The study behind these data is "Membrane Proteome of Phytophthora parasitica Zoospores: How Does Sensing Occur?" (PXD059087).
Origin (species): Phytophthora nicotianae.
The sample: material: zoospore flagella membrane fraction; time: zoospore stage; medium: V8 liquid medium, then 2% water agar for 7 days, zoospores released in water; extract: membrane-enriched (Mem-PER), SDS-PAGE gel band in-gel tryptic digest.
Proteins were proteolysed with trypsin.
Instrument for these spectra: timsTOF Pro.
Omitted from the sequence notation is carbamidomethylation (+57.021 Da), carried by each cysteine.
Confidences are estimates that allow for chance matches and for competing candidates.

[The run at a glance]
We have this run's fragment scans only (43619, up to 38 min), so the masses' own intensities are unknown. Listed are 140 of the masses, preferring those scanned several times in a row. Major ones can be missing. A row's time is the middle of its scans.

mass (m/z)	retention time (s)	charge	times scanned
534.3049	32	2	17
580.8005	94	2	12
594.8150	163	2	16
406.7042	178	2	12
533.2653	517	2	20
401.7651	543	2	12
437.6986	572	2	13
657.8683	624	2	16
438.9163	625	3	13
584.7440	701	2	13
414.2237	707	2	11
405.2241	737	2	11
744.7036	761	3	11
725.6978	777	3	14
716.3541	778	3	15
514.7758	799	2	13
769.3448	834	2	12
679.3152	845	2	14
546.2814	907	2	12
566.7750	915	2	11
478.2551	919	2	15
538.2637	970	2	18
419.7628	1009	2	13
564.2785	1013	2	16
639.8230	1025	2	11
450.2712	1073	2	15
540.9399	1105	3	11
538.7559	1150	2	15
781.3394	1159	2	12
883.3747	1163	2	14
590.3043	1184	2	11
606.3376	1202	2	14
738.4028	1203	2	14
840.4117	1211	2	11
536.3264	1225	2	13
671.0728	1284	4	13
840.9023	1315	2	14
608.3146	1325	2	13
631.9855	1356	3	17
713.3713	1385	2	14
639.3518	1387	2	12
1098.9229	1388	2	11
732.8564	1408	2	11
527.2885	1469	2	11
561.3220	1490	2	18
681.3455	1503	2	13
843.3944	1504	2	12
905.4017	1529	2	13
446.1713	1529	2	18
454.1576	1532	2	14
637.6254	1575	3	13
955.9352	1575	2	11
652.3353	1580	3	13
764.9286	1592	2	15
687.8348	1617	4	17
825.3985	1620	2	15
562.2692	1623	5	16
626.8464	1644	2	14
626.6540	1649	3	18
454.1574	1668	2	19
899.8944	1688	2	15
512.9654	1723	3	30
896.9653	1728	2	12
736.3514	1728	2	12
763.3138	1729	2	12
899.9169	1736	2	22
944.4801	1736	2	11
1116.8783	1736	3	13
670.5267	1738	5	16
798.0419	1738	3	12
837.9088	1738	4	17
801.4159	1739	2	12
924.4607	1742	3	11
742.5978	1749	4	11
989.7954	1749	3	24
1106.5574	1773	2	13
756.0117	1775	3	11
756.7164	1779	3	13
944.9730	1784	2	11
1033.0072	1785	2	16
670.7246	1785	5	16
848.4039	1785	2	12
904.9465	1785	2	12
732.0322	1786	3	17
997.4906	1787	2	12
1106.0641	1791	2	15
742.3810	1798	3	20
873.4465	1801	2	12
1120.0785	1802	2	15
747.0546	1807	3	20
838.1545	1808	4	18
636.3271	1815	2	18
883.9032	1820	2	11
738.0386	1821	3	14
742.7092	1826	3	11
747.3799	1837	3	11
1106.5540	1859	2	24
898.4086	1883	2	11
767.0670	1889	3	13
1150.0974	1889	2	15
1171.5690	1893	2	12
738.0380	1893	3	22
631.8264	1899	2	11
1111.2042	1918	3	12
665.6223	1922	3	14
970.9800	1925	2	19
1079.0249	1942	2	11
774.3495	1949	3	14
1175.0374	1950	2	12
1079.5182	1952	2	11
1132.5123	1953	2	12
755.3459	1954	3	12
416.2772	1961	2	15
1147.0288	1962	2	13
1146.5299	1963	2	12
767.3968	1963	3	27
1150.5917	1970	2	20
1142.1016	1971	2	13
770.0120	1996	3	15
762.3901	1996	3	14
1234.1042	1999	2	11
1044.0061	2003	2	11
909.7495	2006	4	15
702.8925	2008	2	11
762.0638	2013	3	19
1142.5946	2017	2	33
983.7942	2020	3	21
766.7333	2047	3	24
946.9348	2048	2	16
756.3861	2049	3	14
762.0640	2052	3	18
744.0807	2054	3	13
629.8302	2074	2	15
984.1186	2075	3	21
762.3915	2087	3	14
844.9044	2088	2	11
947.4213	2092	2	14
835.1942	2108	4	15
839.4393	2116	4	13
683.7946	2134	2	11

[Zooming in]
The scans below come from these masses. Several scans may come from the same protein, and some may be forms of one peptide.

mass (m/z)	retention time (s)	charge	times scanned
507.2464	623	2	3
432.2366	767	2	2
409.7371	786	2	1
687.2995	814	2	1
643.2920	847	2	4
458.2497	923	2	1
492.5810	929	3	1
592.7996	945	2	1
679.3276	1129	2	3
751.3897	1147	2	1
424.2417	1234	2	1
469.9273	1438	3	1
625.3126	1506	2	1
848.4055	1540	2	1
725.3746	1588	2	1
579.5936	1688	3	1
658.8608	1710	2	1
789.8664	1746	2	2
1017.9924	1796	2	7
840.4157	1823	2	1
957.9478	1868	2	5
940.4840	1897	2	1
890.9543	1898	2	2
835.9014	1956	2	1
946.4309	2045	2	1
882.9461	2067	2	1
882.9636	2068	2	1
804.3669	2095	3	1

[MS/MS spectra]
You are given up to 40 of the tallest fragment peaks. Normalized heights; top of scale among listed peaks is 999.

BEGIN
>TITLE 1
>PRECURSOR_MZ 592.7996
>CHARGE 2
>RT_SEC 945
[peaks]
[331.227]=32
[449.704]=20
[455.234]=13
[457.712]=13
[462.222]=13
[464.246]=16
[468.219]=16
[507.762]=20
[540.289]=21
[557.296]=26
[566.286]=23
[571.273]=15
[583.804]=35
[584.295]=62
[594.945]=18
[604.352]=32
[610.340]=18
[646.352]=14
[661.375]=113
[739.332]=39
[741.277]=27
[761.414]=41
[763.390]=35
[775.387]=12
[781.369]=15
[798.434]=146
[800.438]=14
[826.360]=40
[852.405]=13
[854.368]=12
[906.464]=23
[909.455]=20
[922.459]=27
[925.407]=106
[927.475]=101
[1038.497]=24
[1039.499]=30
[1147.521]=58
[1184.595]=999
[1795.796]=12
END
Peptide matches:
1. AWEHGCLALK (very strong)
From: Uridine kinase (AM587_10009335, W2JTM8)
What each peak is: 455.234 -> y8-H2O++ | 464.246 -> y8++ | 583.804 -> precursor-H2O++ | 584.295 -> precursor-NH3++ | 604.352 -> y5 | 661.375 -> y6 | 741.277 -> b6 | 798.434 -> y7 | 854.368 -> b7 | 925.407 -> b8 | 927.475 -> y8 | 1038.497 -> b9 | 1039.499 -> b9 isotope | 1184.595 -> precursor

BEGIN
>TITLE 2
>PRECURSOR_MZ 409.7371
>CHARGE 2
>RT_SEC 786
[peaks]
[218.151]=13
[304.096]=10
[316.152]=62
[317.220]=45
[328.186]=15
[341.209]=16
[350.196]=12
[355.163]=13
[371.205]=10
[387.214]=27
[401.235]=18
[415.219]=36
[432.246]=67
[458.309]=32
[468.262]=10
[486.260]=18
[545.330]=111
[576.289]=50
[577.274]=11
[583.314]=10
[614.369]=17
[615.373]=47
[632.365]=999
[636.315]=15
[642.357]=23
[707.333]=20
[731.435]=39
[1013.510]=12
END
Peptide matches:
1. SVSIDVAK (very strong)
From: Uridine kinase (AM587_10009335, W2JTM8)
What each peak is: 218.151 -> y2 | 316.152 -> int(SID) | 317.220 -> y3 | 328.186 -> int(IDV) | 415.219 -> y4-NH3 | 432.246 -> y4 | 545.330 -> y5 | 583.314 -> b6-H2O | 632.365 -> y6 | 731.435 -> y7

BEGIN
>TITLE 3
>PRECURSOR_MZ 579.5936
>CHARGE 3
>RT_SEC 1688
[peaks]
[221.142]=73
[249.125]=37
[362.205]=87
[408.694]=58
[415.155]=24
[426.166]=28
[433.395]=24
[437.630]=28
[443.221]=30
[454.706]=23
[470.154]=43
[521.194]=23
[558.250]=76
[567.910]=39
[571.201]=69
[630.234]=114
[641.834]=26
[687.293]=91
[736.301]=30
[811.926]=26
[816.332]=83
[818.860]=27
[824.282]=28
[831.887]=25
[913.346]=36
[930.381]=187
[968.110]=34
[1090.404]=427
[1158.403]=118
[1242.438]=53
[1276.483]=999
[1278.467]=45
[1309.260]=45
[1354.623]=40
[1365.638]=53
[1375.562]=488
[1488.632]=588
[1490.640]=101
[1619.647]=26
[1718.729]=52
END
Peptide matches:
1. TFLVWCNEEDHMR (very strong)
From: Creatine kinase (L914_07315, W2LBS9)
What each peak is: 249.125 -> b2 | 362.205 -> b3 | 443.221 -> y3 | 558.250 -> y4 | 630.234 -> y9-NH3++ | 687.293 -> y5 | 736.301 -> y11-NH3++ | 816.332 -> y6 | 913.346 -> y7-NH3 | 930.381 -> y7 | 1090.404 -> y8 | 1276.483 -> y9 | 1375.562 -> y10 | 1488.632 -> y11

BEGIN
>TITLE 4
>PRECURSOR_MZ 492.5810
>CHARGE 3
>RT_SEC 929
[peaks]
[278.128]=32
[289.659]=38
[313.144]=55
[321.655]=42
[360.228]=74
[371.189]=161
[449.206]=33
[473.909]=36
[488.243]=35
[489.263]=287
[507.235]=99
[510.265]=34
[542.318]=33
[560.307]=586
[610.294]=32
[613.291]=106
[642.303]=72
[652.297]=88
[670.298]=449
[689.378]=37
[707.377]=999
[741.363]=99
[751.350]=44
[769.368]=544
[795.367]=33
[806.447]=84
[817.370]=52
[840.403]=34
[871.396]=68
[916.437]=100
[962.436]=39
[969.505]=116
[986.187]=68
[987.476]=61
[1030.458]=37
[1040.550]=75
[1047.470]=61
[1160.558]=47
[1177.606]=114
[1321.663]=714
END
Peptide matches:
1. GPSGHAYVFAEVNK (very strong)
From: Mitochondrial import inner membrane translocase subunit Tim21 (AM587_10007507, A0A0W8CAJ2)
What each peak is: 360.228 -> y3 | 507.235 -> b6 | 560.307 -> y5 | 642.303 -> a7 | 670.298 -> b7 | 707.377 -> y6 | 751.350 -> b8-H2O | 769.368 -> b8 | 806.447 -> y7 | 916.437 -> b9 | 969.505 -> y8 | 987.476 -> b10 | 1040.550 -> y9 | 1177.606 -> y10 | 1321.663 -> y12

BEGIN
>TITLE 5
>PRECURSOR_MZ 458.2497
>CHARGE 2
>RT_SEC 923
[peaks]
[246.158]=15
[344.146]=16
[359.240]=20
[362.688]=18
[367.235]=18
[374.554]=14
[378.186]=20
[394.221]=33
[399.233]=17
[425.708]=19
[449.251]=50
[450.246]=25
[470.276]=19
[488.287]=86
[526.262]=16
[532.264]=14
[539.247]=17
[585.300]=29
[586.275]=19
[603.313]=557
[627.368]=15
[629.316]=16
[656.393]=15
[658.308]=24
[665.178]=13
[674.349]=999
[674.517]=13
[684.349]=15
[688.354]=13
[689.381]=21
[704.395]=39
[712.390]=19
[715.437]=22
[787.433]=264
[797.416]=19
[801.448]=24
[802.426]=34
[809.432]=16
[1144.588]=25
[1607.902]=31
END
Peptide matches:
1. GALADEIAR (very strong)
From: Mitochondrial Carrier (MC) Family (AM587_10008526, W2LYM0)
What each peak is: 246.158 -> y2 | 359.240 -> y3 | 394.221 -> y7++ | 449.251 -> precursor-H2O++ | 470.276 -> y4-H2O | 488.287 -> y4 | 539.247 -> b6-H2O | 585.300 -> y5-H2O | 603.313 -> y5 | 674.349 -> y6 | 787.433 -> y7

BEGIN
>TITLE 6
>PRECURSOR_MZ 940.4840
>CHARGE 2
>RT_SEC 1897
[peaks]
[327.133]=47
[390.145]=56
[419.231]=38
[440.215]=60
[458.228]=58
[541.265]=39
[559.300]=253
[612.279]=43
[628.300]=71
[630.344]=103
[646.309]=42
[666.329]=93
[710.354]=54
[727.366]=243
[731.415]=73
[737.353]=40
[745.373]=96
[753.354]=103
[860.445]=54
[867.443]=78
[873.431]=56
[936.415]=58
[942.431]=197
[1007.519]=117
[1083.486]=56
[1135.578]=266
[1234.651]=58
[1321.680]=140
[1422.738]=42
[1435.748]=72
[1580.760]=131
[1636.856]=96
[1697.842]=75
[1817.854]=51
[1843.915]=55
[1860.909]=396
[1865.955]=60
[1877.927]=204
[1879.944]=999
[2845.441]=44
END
Peptide matches:
1. NETITSVQFETAGLVDR (very strong)
From: Uridine kinase (AM587_10009335, W2JTM8)
What each peak is: 327.133 -> b3-H2O | 440.215 -> b4-H2O | 458.228 -> b4 | 541.265 -> b5-H2O | 628.300 -> b6-H2O | 646.309 -> b6 | 727.366 -> b7-H2O | 731.415 -> y7 | 745.373 -> b7 | 860.445 -> y8 | 873.431 -> b8 | 1007.519 -> y9 | 1135.578 -> y10 | 1234.651 -> y11 | 1321.680 -> y12 | 1422.738 -> y13 | 1636.856 -> y15 | 1879.944 -> precursor

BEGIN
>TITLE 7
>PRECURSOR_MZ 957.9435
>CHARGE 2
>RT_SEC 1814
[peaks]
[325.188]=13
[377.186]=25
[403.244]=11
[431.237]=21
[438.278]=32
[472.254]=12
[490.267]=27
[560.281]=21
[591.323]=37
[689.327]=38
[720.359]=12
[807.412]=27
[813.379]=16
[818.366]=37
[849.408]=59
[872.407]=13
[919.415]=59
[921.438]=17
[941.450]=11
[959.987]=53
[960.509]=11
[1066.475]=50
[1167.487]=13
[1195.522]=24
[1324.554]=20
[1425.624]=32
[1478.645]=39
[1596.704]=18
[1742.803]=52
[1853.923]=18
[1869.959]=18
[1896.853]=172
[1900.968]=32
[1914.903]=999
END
Peptide matches:
1. ATFGITEEFTEEEQQR (very strong)
From: S-phase kinase-associated protein 1A (L915_01530, W2HLV7)
What each peak is: 377.186 -> b4 | 431.237 -> y3 | 472.254 -> b5-H2O | 490.267 -> b5 | 560.281 -> y4 | 591.323 -> b6 | 689.327 -> y5 | 720.359 -> b7 | 818.366 -> y6 | 849.408 -> b8 | 919.415 -> y7 | 1066.475 -> y8 | 1195.522 -> y9 | 1324.554 -> y10 | 1425.624 -> y11 | 1742.803 -> y14

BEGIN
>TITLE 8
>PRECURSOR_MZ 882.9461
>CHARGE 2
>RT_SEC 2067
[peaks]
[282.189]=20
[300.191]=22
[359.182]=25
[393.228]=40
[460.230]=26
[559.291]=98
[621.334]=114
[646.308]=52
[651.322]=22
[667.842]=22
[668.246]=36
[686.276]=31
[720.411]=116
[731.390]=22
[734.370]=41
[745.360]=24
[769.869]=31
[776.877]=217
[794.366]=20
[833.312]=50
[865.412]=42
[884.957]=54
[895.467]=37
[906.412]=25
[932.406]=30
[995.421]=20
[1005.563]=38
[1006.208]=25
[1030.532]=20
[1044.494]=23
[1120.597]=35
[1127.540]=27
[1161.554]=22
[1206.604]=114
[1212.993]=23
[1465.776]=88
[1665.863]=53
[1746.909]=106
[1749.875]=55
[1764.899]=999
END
Peptide matches:
1. VISMQSDGNIVEVFAR (strong)
From: Creatine kinase (L914_07315, W2LBS9)
What each peak is: 300.191 -> b3 | 393.228 -> y3 | 559.291 -> b5 | 621.334 -> y5 | 667.842 -> y12++ | 720.411 -> y6 | 776.877 -> y14++ | 932.406 -> b9 | 1127.540 -> b11-NH3 | 1206.604 -> y11 | 1764.899 -> precursor

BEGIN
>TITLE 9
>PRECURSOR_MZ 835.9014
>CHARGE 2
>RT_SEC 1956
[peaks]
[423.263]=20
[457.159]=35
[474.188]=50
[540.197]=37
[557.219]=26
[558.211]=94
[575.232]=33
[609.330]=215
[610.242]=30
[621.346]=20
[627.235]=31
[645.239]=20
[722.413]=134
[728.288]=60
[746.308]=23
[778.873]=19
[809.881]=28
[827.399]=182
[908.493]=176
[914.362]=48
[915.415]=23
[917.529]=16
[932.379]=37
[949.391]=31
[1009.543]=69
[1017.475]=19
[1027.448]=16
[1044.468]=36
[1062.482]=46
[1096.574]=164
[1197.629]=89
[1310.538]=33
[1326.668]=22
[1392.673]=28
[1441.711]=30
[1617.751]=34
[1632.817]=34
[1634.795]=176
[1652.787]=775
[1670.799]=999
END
Peptide matches:
1. QTDETSTWIGELYK (very strong)
From: Uridine kinase (AM587_10009335, W2JTM8)
What each peak is: 423.263 -> y3 | 457.159 -> b4-NH3 | 474.188 -> b4 | 557.219 -> b5-H2O | 558.211 -> b5-NH3 | 575.232 -> b5 | 609.330 -> y5 | 645.239 -> b6-NH3 | 722.413 -> y6 | 827.399 -> precursor-NH3++ | 908.493 -> y7 | 932.379 -> b8-NH3 | 949.391 -> b8 | 1009.543 -> y8 | 1044.468 -> b9-H2O | 1062.482 -> b9 | 1096.574 -> y9 | 1197.629 -> y10 | 1326.668 -> y11 | 1441.711 -> y12 | 1670.799 -> precursor

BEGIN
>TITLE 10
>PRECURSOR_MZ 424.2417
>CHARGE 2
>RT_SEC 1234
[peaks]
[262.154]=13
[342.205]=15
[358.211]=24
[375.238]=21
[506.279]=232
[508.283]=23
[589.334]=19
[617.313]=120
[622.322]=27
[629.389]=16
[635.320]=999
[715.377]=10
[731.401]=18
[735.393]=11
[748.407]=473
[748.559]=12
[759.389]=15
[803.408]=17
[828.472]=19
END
Peptide matches:
1. VLEMLSR (very strong)
From: Uridine kinase (AM587_10009335, W2JTM8)
What each peak is: 262.154 -> y2 | 342.205 -> b3 | 358.211 -> y3-NH3 | 375.238 -> y3 | 506.279 -> y4 | 617.313 -> y5-H2O | 635.320 -> y5 | 748.407 -> y6

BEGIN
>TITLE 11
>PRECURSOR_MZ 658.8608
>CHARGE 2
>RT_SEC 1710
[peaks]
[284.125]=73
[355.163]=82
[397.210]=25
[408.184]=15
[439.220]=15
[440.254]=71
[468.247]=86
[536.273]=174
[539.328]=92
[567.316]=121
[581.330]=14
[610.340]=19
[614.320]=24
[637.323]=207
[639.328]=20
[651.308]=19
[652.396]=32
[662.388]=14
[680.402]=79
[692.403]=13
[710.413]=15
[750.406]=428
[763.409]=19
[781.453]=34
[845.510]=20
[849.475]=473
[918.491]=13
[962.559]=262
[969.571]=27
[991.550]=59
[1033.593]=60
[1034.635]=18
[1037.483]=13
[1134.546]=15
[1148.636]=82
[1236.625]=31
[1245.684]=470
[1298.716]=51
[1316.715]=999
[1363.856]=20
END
Peptide matches:
1. APDALVLTPYEK (very strong)
From: Mitochondrial import inner membrane translocase subunit Tim21 (AM587_10007507, A0A0W8CAJ2)
What each peak is: 284.125 -> b3 | 355.163 -> b4 | 397.210 -> int(PDAL) | 439.220 -> y3 | 440.254 -> a5 | 468.247 -> b5 | 536.273 -> y4 | 567.316 -> b6 | 637.323 -> y5 | 662.388 -> b7-H2O | 680.402 -> b7 | 750.406 -> y6 | 781.453 -> b8 | 849.475 -> y7 | 962.559 -> y8 | 1033.593 -> y9 | 1245.684 -> y11 | 1316.715 -> precursor

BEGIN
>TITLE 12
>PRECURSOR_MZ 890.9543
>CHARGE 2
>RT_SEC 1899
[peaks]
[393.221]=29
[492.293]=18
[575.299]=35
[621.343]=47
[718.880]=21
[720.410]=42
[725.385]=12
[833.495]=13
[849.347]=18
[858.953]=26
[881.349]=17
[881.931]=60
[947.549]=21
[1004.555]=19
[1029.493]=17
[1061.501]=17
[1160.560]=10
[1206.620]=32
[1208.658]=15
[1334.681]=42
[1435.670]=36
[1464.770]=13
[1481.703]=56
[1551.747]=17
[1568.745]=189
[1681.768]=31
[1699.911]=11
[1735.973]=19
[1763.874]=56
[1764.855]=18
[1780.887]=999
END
Compared with scan 8, this peptide measures about 16.02 Da heavier. Recurring here: that scan's y3, y5, y6 and y11. Shifted by that mass: scan 8's b5 to 575.299.
Peptide matches:
1. VISM[+15.9949]QSDGNIVEVFAR (very strong)
From: Creatine kinase (L914_07315, W2LBS9)
What each peak is: 393.221 -> y3 | 492.293 -> y4 | 575.299 -> b5 | 621.343 -> y5 | 720.410 -> y6 | 833.495 -> y7 | 858.953 -> precursor-CH4SO++ | 881.931 -> precursor-H2O++ | 947.549 -> y8 | 1004.555 -> y9 | 1061.501 -> b10 | 1160.560 -> b11 | 1206.620 -> y11 | 1334.681 -> y12 | 1481.703 -> y13 | 1551.747 -> y14-NH3 | 1568.745 -> y14

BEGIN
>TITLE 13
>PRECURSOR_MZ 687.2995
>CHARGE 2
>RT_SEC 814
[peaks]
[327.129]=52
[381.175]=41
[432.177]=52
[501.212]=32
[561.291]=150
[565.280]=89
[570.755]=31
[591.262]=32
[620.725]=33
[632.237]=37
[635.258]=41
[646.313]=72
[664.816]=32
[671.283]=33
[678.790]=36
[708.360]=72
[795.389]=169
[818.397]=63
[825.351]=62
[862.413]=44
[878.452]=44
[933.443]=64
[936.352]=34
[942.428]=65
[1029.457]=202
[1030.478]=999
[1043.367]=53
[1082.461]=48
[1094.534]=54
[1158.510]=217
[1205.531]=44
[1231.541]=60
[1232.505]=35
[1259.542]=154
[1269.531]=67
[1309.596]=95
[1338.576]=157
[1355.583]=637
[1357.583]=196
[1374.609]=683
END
Peptide matches:
1. NTESM[+15.9949]SFADVEK (very strong)
From: dihydrolipoyllysine-residue succinyltransferase (L917_15989, W2KHP8)
What each peak is: 327.129 -> b3-H2O | 432.177 -> b4 | 561.291 -> y5 | 570.755 -> y10-H2O++ | 678.790 -> precursor-NH3++ | 708.360 -> y6 | 795.389 -> y7 | 942.428 -> y8 | 1029.457 -> y9 | 1158.510 -> y10 | 1259.542 -> y11

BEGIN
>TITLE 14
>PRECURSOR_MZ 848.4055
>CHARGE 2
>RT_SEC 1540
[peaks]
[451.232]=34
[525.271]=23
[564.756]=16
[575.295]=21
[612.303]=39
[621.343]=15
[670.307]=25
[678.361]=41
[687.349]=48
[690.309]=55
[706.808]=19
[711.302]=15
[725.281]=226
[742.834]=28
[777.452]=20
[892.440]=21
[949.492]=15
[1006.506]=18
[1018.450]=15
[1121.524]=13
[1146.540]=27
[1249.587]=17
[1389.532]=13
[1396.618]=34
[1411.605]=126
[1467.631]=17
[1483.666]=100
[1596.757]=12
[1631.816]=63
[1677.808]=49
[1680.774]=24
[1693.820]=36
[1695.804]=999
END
Peptide matches:
1. VISM[+15.9949]QDGGDVGAVFER (very strong)
From: Creatine kinase (L914_07315, W2LBS9)
What each peak is: 451.232 -> y3 | 575.295 -> b5 | 621.343 -> y5 | 678.361 -> y6 | 690.309 -> b6 | 892.440 -> y8 | 949.492 -> y9 | 1006.506 -> y10 | 1018.450 -> b10 | 1121.524 -> y11 | 1249.587 -> y12 | 1396.618 -> y13 | 1483.666 -> y14 | 1596.757 -> y15 | 1695.804 -> precursor

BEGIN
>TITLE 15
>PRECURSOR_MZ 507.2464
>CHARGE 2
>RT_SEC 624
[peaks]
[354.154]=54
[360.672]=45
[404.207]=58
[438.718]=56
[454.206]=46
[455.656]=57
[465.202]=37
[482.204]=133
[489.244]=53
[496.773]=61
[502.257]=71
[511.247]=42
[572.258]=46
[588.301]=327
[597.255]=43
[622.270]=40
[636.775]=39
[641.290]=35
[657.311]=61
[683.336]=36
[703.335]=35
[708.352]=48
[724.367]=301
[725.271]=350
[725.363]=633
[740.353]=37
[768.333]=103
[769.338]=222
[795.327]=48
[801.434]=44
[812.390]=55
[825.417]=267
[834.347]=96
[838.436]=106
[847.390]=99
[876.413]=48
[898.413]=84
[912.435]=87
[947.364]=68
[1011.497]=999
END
Peptide matches:
1. TSTGYTLDR (weak)
From: Creatine kinase (L914_07315, W2LBS9), if the peptide is right
What each peak is: 404.207 -> y7-H2O++ | 724.367 -> y6 | 825.417 -> y7 | 912.435 -> y8

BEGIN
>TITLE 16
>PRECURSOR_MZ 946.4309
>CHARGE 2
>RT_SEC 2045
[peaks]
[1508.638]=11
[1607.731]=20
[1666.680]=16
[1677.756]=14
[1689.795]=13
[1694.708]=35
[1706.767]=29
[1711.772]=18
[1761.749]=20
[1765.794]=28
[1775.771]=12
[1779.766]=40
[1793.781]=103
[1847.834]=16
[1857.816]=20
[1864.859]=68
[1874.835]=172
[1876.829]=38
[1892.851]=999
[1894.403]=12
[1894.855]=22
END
Peptide matches: unassigned

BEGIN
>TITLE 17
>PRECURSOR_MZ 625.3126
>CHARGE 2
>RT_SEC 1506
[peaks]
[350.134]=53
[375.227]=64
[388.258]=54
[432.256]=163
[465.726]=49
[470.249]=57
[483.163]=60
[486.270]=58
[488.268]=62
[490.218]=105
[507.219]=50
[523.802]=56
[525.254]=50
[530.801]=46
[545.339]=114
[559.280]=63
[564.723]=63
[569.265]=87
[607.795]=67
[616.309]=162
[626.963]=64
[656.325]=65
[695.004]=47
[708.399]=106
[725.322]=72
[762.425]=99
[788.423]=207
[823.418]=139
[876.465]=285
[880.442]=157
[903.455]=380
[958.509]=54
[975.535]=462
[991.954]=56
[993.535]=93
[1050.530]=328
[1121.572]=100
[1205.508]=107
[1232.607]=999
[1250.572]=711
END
Peptide matches:
1. QAFDDQLGSLR (very strong)
From: cGMP-dependent protein kinase (L917_16869, W2KDE0)
What each peak is: 432.256 -> y4 | 545.339 -> y5 | 616.309 -> precursor-H2O++ | 788.423 -> y7 | 903.455 -> y8 | 1050.530 -> y9 | 1121.572 -> y10

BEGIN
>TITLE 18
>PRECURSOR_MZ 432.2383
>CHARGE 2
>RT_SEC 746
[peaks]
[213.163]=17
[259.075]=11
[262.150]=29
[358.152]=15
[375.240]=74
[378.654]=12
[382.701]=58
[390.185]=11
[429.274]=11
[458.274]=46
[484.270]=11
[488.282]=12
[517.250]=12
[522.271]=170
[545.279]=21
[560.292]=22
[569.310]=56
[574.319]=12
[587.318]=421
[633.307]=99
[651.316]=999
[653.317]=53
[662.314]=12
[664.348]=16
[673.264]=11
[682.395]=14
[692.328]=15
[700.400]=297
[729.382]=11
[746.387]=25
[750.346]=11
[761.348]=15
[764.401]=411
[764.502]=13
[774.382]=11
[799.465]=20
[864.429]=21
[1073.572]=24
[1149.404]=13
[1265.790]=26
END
Relative to scan 10, this peptide measures about 15.99 Da heavier. Recurring here: scan 10's y2 and y3. Moved by the same mass: scan 10's y4 to 522.271, y5 to 651.316, y6 to 764.401.
Peptide matches:
1. VLEM[+15.9949]LSR (very strong)
From: Uridine kinase (AM587_10009335, W2JTM8)
What each peak is: 213.163 -> b2 | 262.150 -> y2 | 375.240 -> y3 | 382.701 -> y6++ | 458.274 -> y4-CH4SO | 522.271 -> y4 | 587.318 -> y5-CH4SO | 633.307 -> y5-H2O | 651.316 -> y5 | 700.400 -> y6-CH4SO | 746.387 -> y6-H2O | 764.401 -> y6

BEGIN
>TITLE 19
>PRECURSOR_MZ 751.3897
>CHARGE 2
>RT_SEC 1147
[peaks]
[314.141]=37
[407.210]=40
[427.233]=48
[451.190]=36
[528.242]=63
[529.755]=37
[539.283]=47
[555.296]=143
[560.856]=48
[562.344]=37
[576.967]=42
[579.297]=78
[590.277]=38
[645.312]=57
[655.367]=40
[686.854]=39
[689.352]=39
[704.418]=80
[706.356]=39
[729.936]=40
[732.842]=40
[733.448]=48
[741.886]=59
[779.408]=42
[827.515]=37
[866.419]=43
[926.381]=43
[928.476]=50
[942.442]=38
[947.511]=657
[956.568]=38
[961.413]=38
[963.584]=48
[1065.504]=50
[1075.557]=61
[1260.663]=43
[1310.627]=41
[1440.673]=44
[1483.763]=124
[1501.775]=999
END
Peptide matches:
1. LQNAQPASIATTMR (strong)
From: Eukaryotic translation initiation factor 6 (EIF6, W2JZ25)
What each peak is: 407.210 -> y3 | 427.233 -> b4 | 555.296 -> b5 | 579.297 -> y5 | 706.356 -> b7-NH3 | 779.408 -> y7 | 947.511 -> y9 | 1075.557 -> y10 | 1260.663 -> y12 | 1310.627 -> b13-NH3

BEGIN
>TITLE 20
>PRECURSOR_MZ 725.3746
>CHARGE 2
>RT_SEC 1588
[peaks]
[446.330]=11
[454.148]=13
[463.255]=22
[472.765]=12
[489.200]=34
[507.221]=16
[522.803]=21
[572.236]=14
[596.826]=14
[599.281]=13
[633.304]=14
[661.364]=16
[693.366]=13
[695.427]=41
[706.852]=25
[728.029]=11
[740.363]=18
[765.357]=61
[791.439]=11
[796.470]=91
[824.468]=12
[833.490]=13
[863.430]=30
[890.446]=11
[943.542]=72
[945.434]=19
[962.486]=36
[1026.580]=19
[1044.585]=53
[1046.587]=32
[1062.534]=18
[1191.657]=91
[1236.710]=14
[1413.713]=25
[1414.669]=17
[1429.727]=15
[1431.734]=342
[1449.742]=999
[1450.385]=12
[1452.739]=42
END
Peptide matches:
1. EEFTFTNHALLK (strong)
From: Uridine kinase (AM587_10009335, W2JTM8)
What each peak is: 489.200 -> b4-H2O | 507.221 -> b4 | 522.803 -> y9++ | 695.427 -> y6 | 796.470 -> y7 | 943.542 -> y8 | 1026.580 -> y9-H2O | 1044.585 -> y9 | 1191.657 -> y10 | 1449.742 -> precursor

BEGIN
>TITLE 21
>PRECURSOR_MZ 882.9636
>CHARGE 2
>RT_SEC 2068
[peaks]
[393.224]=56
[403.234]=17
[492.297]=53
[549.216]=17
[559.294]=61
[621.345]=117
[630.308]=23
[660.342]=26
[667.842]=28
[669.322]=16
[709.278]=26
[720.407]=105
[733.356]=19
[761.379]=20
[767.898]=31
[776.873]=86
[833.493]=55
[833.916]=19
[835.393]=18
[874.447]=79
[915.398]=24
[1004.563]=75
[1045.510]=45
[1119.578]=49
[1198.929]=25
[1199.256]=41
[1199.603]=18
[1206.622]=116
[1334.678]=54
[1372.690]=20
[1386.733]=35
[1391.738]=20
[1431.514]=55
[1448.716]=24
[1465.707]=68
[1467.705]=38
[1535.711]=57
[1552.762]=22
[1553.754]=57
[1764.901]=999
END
The same precursor as scan 8 and at about the same time. Recurring here: scan 8's b5, y3, y5, y6, y11, y12++ and y14++.
Peptide matches:
1. VISMQSDGNIVEVFAR (strong)
From: Creatine kinase (L914_07315, W2LBS9)
What each peak is: 393.224 -> y3 | 492.297 -> y4 | 559.294 -> b5 | 621.345 -> y5 | 667.842 -> y12++ | 720.407 -> y6 | 733.356 -> y13++ | 776.873 -> y14++ | 833.493 -> y7 | 874.447 -> precursor-NH3++ | 915.398 -> b9-NH3 | 1004.563 -> y9 | 1045.510 -> b10 | 1119.578 -> y10 | 1206.622 -> y11 | 1334.678 -> y12 | 1372.690 -> b13 | 1448.716 -> y13-NH3 | 1465.707 -> y13 | 1535.711 -> y14-NH3 | 1552.762 -> y14 | 1764.901 -> precursor

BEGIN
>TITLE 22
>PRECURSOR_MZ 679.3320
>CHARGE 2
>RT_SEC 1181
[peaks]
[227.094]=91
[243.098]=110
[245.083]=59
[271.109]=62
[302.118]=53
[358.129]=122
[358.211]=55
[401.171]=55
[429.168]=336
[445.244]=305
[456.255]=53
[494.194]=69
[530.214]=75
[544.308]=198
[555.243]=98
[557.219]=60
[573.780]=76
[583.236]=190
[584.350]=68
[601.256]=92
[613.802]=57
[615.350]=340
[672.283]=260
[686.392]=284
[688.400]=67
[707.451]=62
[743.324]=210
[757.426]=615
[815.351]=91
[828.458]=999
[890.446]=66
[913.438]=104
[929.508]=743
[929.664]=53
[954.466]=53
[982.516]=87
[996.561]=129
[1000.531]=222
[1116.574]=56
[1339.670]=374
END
Peptide matches:
1. [+42.0106]-AEDATAAAAVSPNK (very strong)
From: Creatine kinase (L914_07315, W2LBS9)
What each peak is: 243.098 -> b2 | 358.129 -> b3 | 358.211 -> y3 | 401.171 -> a4 | 429.168 -> b4 | 445.244 -> y4 | 456.255 -> y10-H2O++ | 530.214 -> b5 | 544.308 -> y5 | 583.236 -> b6-H2O | 601.256 -> b6 | 613.802 -> y13-H2O++ | 615.350 -> y6 | 672.283 -> b7 | 686.392 -> y7 | 743.324 -> b8 | 757.426 -> y8 | 828.458 -> y9 | 913.438 -> b10 | 929.508 -> y10 | 982.516 -> y11-H2O | 1000.531 -> y11

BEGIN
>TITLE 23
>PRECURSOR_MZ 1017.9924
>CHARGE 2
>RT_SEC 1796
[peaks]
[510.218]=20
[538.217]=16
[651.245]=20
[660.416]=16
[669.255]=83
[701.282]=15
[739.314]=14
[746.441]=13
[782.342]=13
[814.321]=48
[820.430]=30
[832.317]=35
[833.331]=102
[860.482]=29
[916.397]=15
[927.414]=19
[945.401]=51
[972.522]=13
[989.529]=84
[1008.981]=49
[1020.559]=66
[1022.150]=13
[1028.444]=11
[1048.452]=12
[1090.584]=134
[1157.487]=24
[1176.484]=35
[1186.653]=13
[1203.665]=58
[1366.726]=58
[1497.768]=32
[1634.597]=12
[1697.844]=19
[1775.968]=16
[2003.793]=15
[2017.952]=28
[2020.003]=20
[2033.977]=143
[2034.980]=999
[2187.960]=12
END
Peptide matches:
1. YSSEAMYLTENSGQTLIK (strong)
From: Uridine kinase (AM587_10009335, W2JTM8)
What each peak is: 510.218 -> a5 | 538.217 -> b5 | 651.245 -> b6-H2O | 669.255 -> b6 | 746.441 -> y7 | 814.321 -> b7-H2O | 832.317 -> b7 | 860.482 -> y8 | 945.401 -> b8 | 989.529 -> y9 | 1008.981 -> precursor-H2O++ | 1028.444 -> b9-H2O | 1090.584 -> y10 | 1157.487 -> b10-H2O | 1203.665 -> y11 | 1366.726 -> y12 | 1497.768 -> y13 | 1697.844 -> y15 | 2034.980 -> precursor

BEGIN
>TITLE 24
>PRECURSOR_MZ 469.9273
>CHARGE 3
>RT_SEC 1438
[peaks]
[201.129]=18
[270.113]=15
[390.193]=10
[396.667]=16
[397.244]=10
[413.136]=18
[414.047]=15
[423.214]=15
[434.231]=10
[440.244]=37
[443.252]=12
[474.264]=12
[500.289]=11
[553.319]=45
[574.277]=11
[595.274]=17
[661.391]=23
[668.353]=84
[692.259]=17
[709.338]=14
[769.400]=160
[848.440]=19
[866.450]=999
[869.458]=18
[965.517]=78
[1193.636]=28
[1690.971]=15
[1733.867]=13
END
Peptide matches:
1. TLDLVPTDIHQR (very strong)
From: Fructose-1,6-bisphosphatase, cytosolic (AM587_10008767, W2NE46)
What each peak is: 423.214 -> y3-NH3 | 440.244 -> y3 | 443.252 -> b4 | 474.264 -> y8-H2O++ | 553.319 -> y4 | 668.353 -> y5 | 769.400 -> y6 | 848.440 -> y7-H2O | 866.450 -> y7 | 965.517 -> y8 | 1193.636 -> y10

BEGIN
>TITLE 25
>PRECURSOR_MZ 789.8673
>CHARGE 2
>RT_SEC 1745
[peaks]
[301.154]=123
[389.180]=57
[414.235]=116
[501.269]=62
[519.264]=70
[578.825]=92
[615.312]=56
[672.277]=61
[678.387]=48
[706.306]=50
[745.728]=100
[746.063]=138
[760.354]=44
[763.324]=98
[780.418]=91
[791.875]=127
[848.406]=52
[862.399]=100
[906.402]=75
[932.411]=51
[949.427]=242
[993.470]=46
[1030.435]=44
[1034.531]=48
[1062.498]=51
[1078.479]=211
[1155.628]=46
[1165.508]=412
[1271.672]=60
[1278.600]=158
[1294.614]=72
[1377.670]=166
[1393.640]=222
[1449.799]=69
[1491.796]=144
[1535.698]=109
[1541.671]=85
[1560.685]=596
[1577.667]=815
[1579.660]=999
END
Peptide matches:
1. SNVLSESVDEWDAK (very strong)
From: S-phase kinase-associated protein 1A (L915_01530, W2HLV7)
What each peak is: 301.154 -> b3 | 414.235 -> b4 | 501.269 -> b5 | 519.264 -> y4 | 763.324 -> y6 | 862.399 -> y7 | 932.411 -> y8-NH3 | 949.427 -> y8 | 1078.479 -> y9 | 1165.508 -> y10 | 1278.600 -> y11 | 1377.670 -> y12

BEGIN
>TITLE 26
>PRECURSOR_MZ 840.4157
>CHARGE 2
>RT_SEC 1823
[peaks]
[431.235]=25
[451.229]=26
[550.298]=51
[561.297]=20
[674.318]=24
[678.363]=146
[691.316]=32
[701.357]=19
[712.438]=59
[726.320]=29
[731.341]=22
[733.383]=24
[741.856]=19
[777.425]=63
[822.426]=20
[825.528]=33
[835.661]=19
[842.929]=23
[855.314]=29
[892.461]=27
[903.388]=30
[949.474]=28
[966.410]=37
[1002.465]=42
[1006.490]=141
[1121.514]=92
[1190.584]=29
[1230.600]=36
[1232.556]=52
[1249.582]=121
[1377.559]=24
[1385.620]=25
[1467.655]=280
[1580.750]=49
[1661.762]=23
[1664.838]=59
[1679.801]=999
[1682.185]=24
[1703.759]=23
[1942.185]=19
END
Compared with scan 14, the neutral mass is about 15.98 Da lighter. The peaks in common include scan 14's y3, y6, y9, y10, y11 and y12. Shifted by that mass: that scan's b6 to 674.318, b10 to 1002.465, y14 to 1467.655, y15 to 1580.750.
Peptide matches:
1. VISMQDGGDVGAVFER (very strong)
From: Creatine kinase (L914_07315, W2LBS9)
What each peak is: 431.235 -> b4 | 451.229 -> y3 | 550.298 -> y4 | 674.318 -> b6 | 678.363 -> y6 | 731.341 -> b7 | 777.425 -> y7 | 892.461 -> y8 | 903.388 -> b9 | 949.474 -> y9 | 1002.465 -> b10 | 1006.490 -> y10 | 1121.514 -> y11 | 1232.556 -> y12-NH3 | 1249.582 -> y12 | 1467.655 -> y14 | 1580.750 -> y15 | 1679.801 -> precursor

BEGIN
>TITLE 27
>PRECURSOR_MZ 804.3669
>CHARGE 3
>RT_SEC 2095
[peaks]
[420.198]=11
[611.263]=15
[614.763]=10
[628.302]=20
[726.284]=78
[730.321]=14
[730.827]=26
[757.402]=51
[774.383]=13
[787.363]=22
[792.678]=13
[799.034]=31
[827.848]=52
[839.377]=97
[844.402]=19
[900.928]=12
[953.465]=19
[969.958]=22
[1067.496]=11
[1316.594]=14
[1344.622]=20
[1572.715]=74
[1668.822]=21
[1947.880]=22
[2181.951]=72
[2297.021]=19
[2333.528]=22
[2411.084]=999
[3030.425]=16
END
Peptide matches:
1. TKPFPWPESNCDLLDFECR (strong)
From: Lipase (AM587_10007013, A0A0W8CUA3)
What each peak is: 611.263 -> y4 | 726.284 -> y5 | 730.321 -> b12++ | 757.402 -> b6 | 827.848 -> y13++ | 839.377 -> y6 | 900.928 -> b15++ | 1067.496 -> y8 | 1344.622 -> b11 | 1572.715 -> b13 | 1947.880 -> b16 | 2181.951 -> y17 | 2411.084 -> precursor

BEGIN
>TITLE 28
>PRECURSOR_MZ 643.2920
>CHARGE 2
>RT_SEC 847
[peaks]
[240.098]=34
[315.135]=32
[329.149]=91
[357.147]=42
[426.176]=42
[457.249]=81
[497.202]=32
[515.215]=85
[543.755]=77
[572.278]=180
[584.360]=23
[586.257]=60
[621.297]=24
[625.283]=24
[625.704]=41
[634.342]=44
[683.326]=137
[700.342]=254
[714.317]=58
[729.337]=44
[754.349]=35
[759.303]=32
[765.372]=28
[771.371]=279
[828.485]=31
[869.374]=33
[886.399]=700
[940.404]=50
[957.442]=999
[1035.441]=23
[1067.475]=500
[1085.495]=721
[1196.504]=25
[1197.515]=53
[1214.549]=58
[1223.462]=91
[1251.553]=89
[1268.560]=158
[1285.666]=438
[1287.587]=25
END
Peptide matches:
1. AEQADAQDFYK (very strong)
From: Uridine kinase (AM587_10009335, W2JTM8)
What each peak is: 315.135 -> int(QAD) | 329.149 -> b3 | 457.249 -> y3 | 497.202 -> b5-H2O | 515.215 -> b5 | 572.278 -> y4 | 586.257 -> b6 | 700.342 -> y5 | 714.317 -> b7 | 754.349 -> y6-NH3 | 771.371 -> y6 | 869.374 -> y7-NH3 | 886.399 -> y7 | 940.404 -> y8-NH3 | 957.442 -> y8 | 1067.475 -> y9-H2O | 1085.495 -> y9 | 1197.515 -> y10-NH3 | 1214.549 -> y10

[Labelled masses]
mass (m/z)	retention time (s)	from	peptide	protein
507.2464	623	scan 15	TSTGYTLDR (uncertain)	Creatine kinase (W2LBS9), if the peptide is right
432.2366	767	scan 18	VLEM[+15.9949]LSR	Uridine kinase (W2JTM8)
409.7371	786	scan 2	SVSIDVAK	Uridine kinase (W2JTM8)
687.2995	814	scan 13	NTESM[+15.9949]SFADVEK	dihydrolipoyllysine-residue succinyltransferase (W2KHP8)
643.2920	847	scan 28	AEQADAQDFYK	Uridine kinase (W2JTM8)
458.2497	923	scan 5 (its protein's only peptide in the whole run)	GALADEIAR	Mitochondrial Carrier (MC) Family (W2LYM0) (rests on one peptide)
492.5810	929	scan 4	GPSGHAYVFAEVNK	Mitochondrial import inner membrane translocase subunit Tim21 (A0A0W8CAJ2)
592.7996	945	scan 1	AWEHGCLALK	Uridine kinase (W2JTM8)
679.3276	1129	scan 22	[+42.0106]-AEDATAAAAVSPNK	Creatine kinase (W2LBS9)
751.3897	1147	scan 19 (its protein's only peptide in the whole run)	LQNAQPASIATTMR	EIF6 (rests on one peptide)
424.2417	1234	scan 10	VLEMLSR	Uridine kinase (W2JTM8)
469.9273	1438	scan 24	TLDLVPTDIHQR	Fructose-1,6-bisphosphatase, cytosolic (W2NE46)
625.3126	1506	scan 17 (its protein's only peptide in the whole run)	QAFDDQLGSLR	cGMP-dependent protein kinase (W2KDE0) (rests on one peptide)
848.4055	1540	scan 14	VISM[+15.9949]QDGGDVGAVFER	Creatine kinase (W2LBS9)
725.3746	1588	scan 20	EEFTFTNHALLK	Uridine kinase (W2JTM8)
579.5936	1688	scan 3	TFLVWCNEEDHMR	Creatine kinase (W2LBS9)
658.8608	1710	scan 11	APDALVLTPYEK	Mitochondrial import inner membrane translocase subunit Tim21 (A0A0W8CAJ2)
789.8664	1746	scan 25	SNVLSESVDEWDAK	S-phase kinase-associated protein 1A (W2HLV7)
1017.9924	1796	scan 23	YSSEAMYLTENSGQTLIK	Uridine kinase (W2JTM8)
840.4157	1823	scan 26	VISMQDGGDVGAVFER	Creatine kinase (W2LBS9)
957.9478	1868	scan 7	ATFGITEEFTEEEQQR	S-phase kinase-associated protein 1A (W2HLV7)
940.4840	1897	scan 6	NETITSVQFETAGLVDR	Uridine kinase (W2JTM8)
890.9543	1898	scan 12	VISM[+15.9949]QSDGNIVEVFAR	Creatine kinase (W2LBS9)
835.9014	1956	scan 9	QTDETSTWIGELYK	Uridine kinase (W2JTM8)
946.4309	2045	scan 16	unlabelled	-
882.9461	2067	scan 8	VISMQSDGNIVEVFAR	Creatine kinase (W2LBS9)
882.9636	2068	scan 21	VISMQSDGNIVEVFAR	Creatine kinase (W2LBS9)
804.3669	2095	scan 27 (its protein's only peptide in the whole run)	TKPFPWPESNCDLLDFECR	Lipase (A0A0W8CUA3) (rests on one peptide)

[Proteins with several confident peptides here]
- Scans 1, 2, 6, 9, 10, 18, 20, 23 and 28: 8 peptides of Uridine kinase (AM587_10009335, W2JTM8). These scans cover residues 46-57, 77-93, 105-130 and 138-179 of its 210 residues.
- Scans 3, 8, 12, 14, 21, 22 and 26: 4 peptides of Creatine kinase (L914_07315, W2LBS9). These scans cover residues 35-48, 266-294 and 667-682 of its 818 residues. Scan 15 may belong here too.
- Scans 4 and 11: 2 peptides of Mitochondrial import inner membrane translocase subunit Tim21 (AM587_10007507, A0A0W8CAJ2). These scans cover residues 58-69 and 169-182 of its 229 residues.
- Scans 7 and 25: 2 peptides of S-phase kinase-associated protein 1A (L915_01530, W2HLV7). These scans cover residues 80-93 and 140-155 of its 166 residues.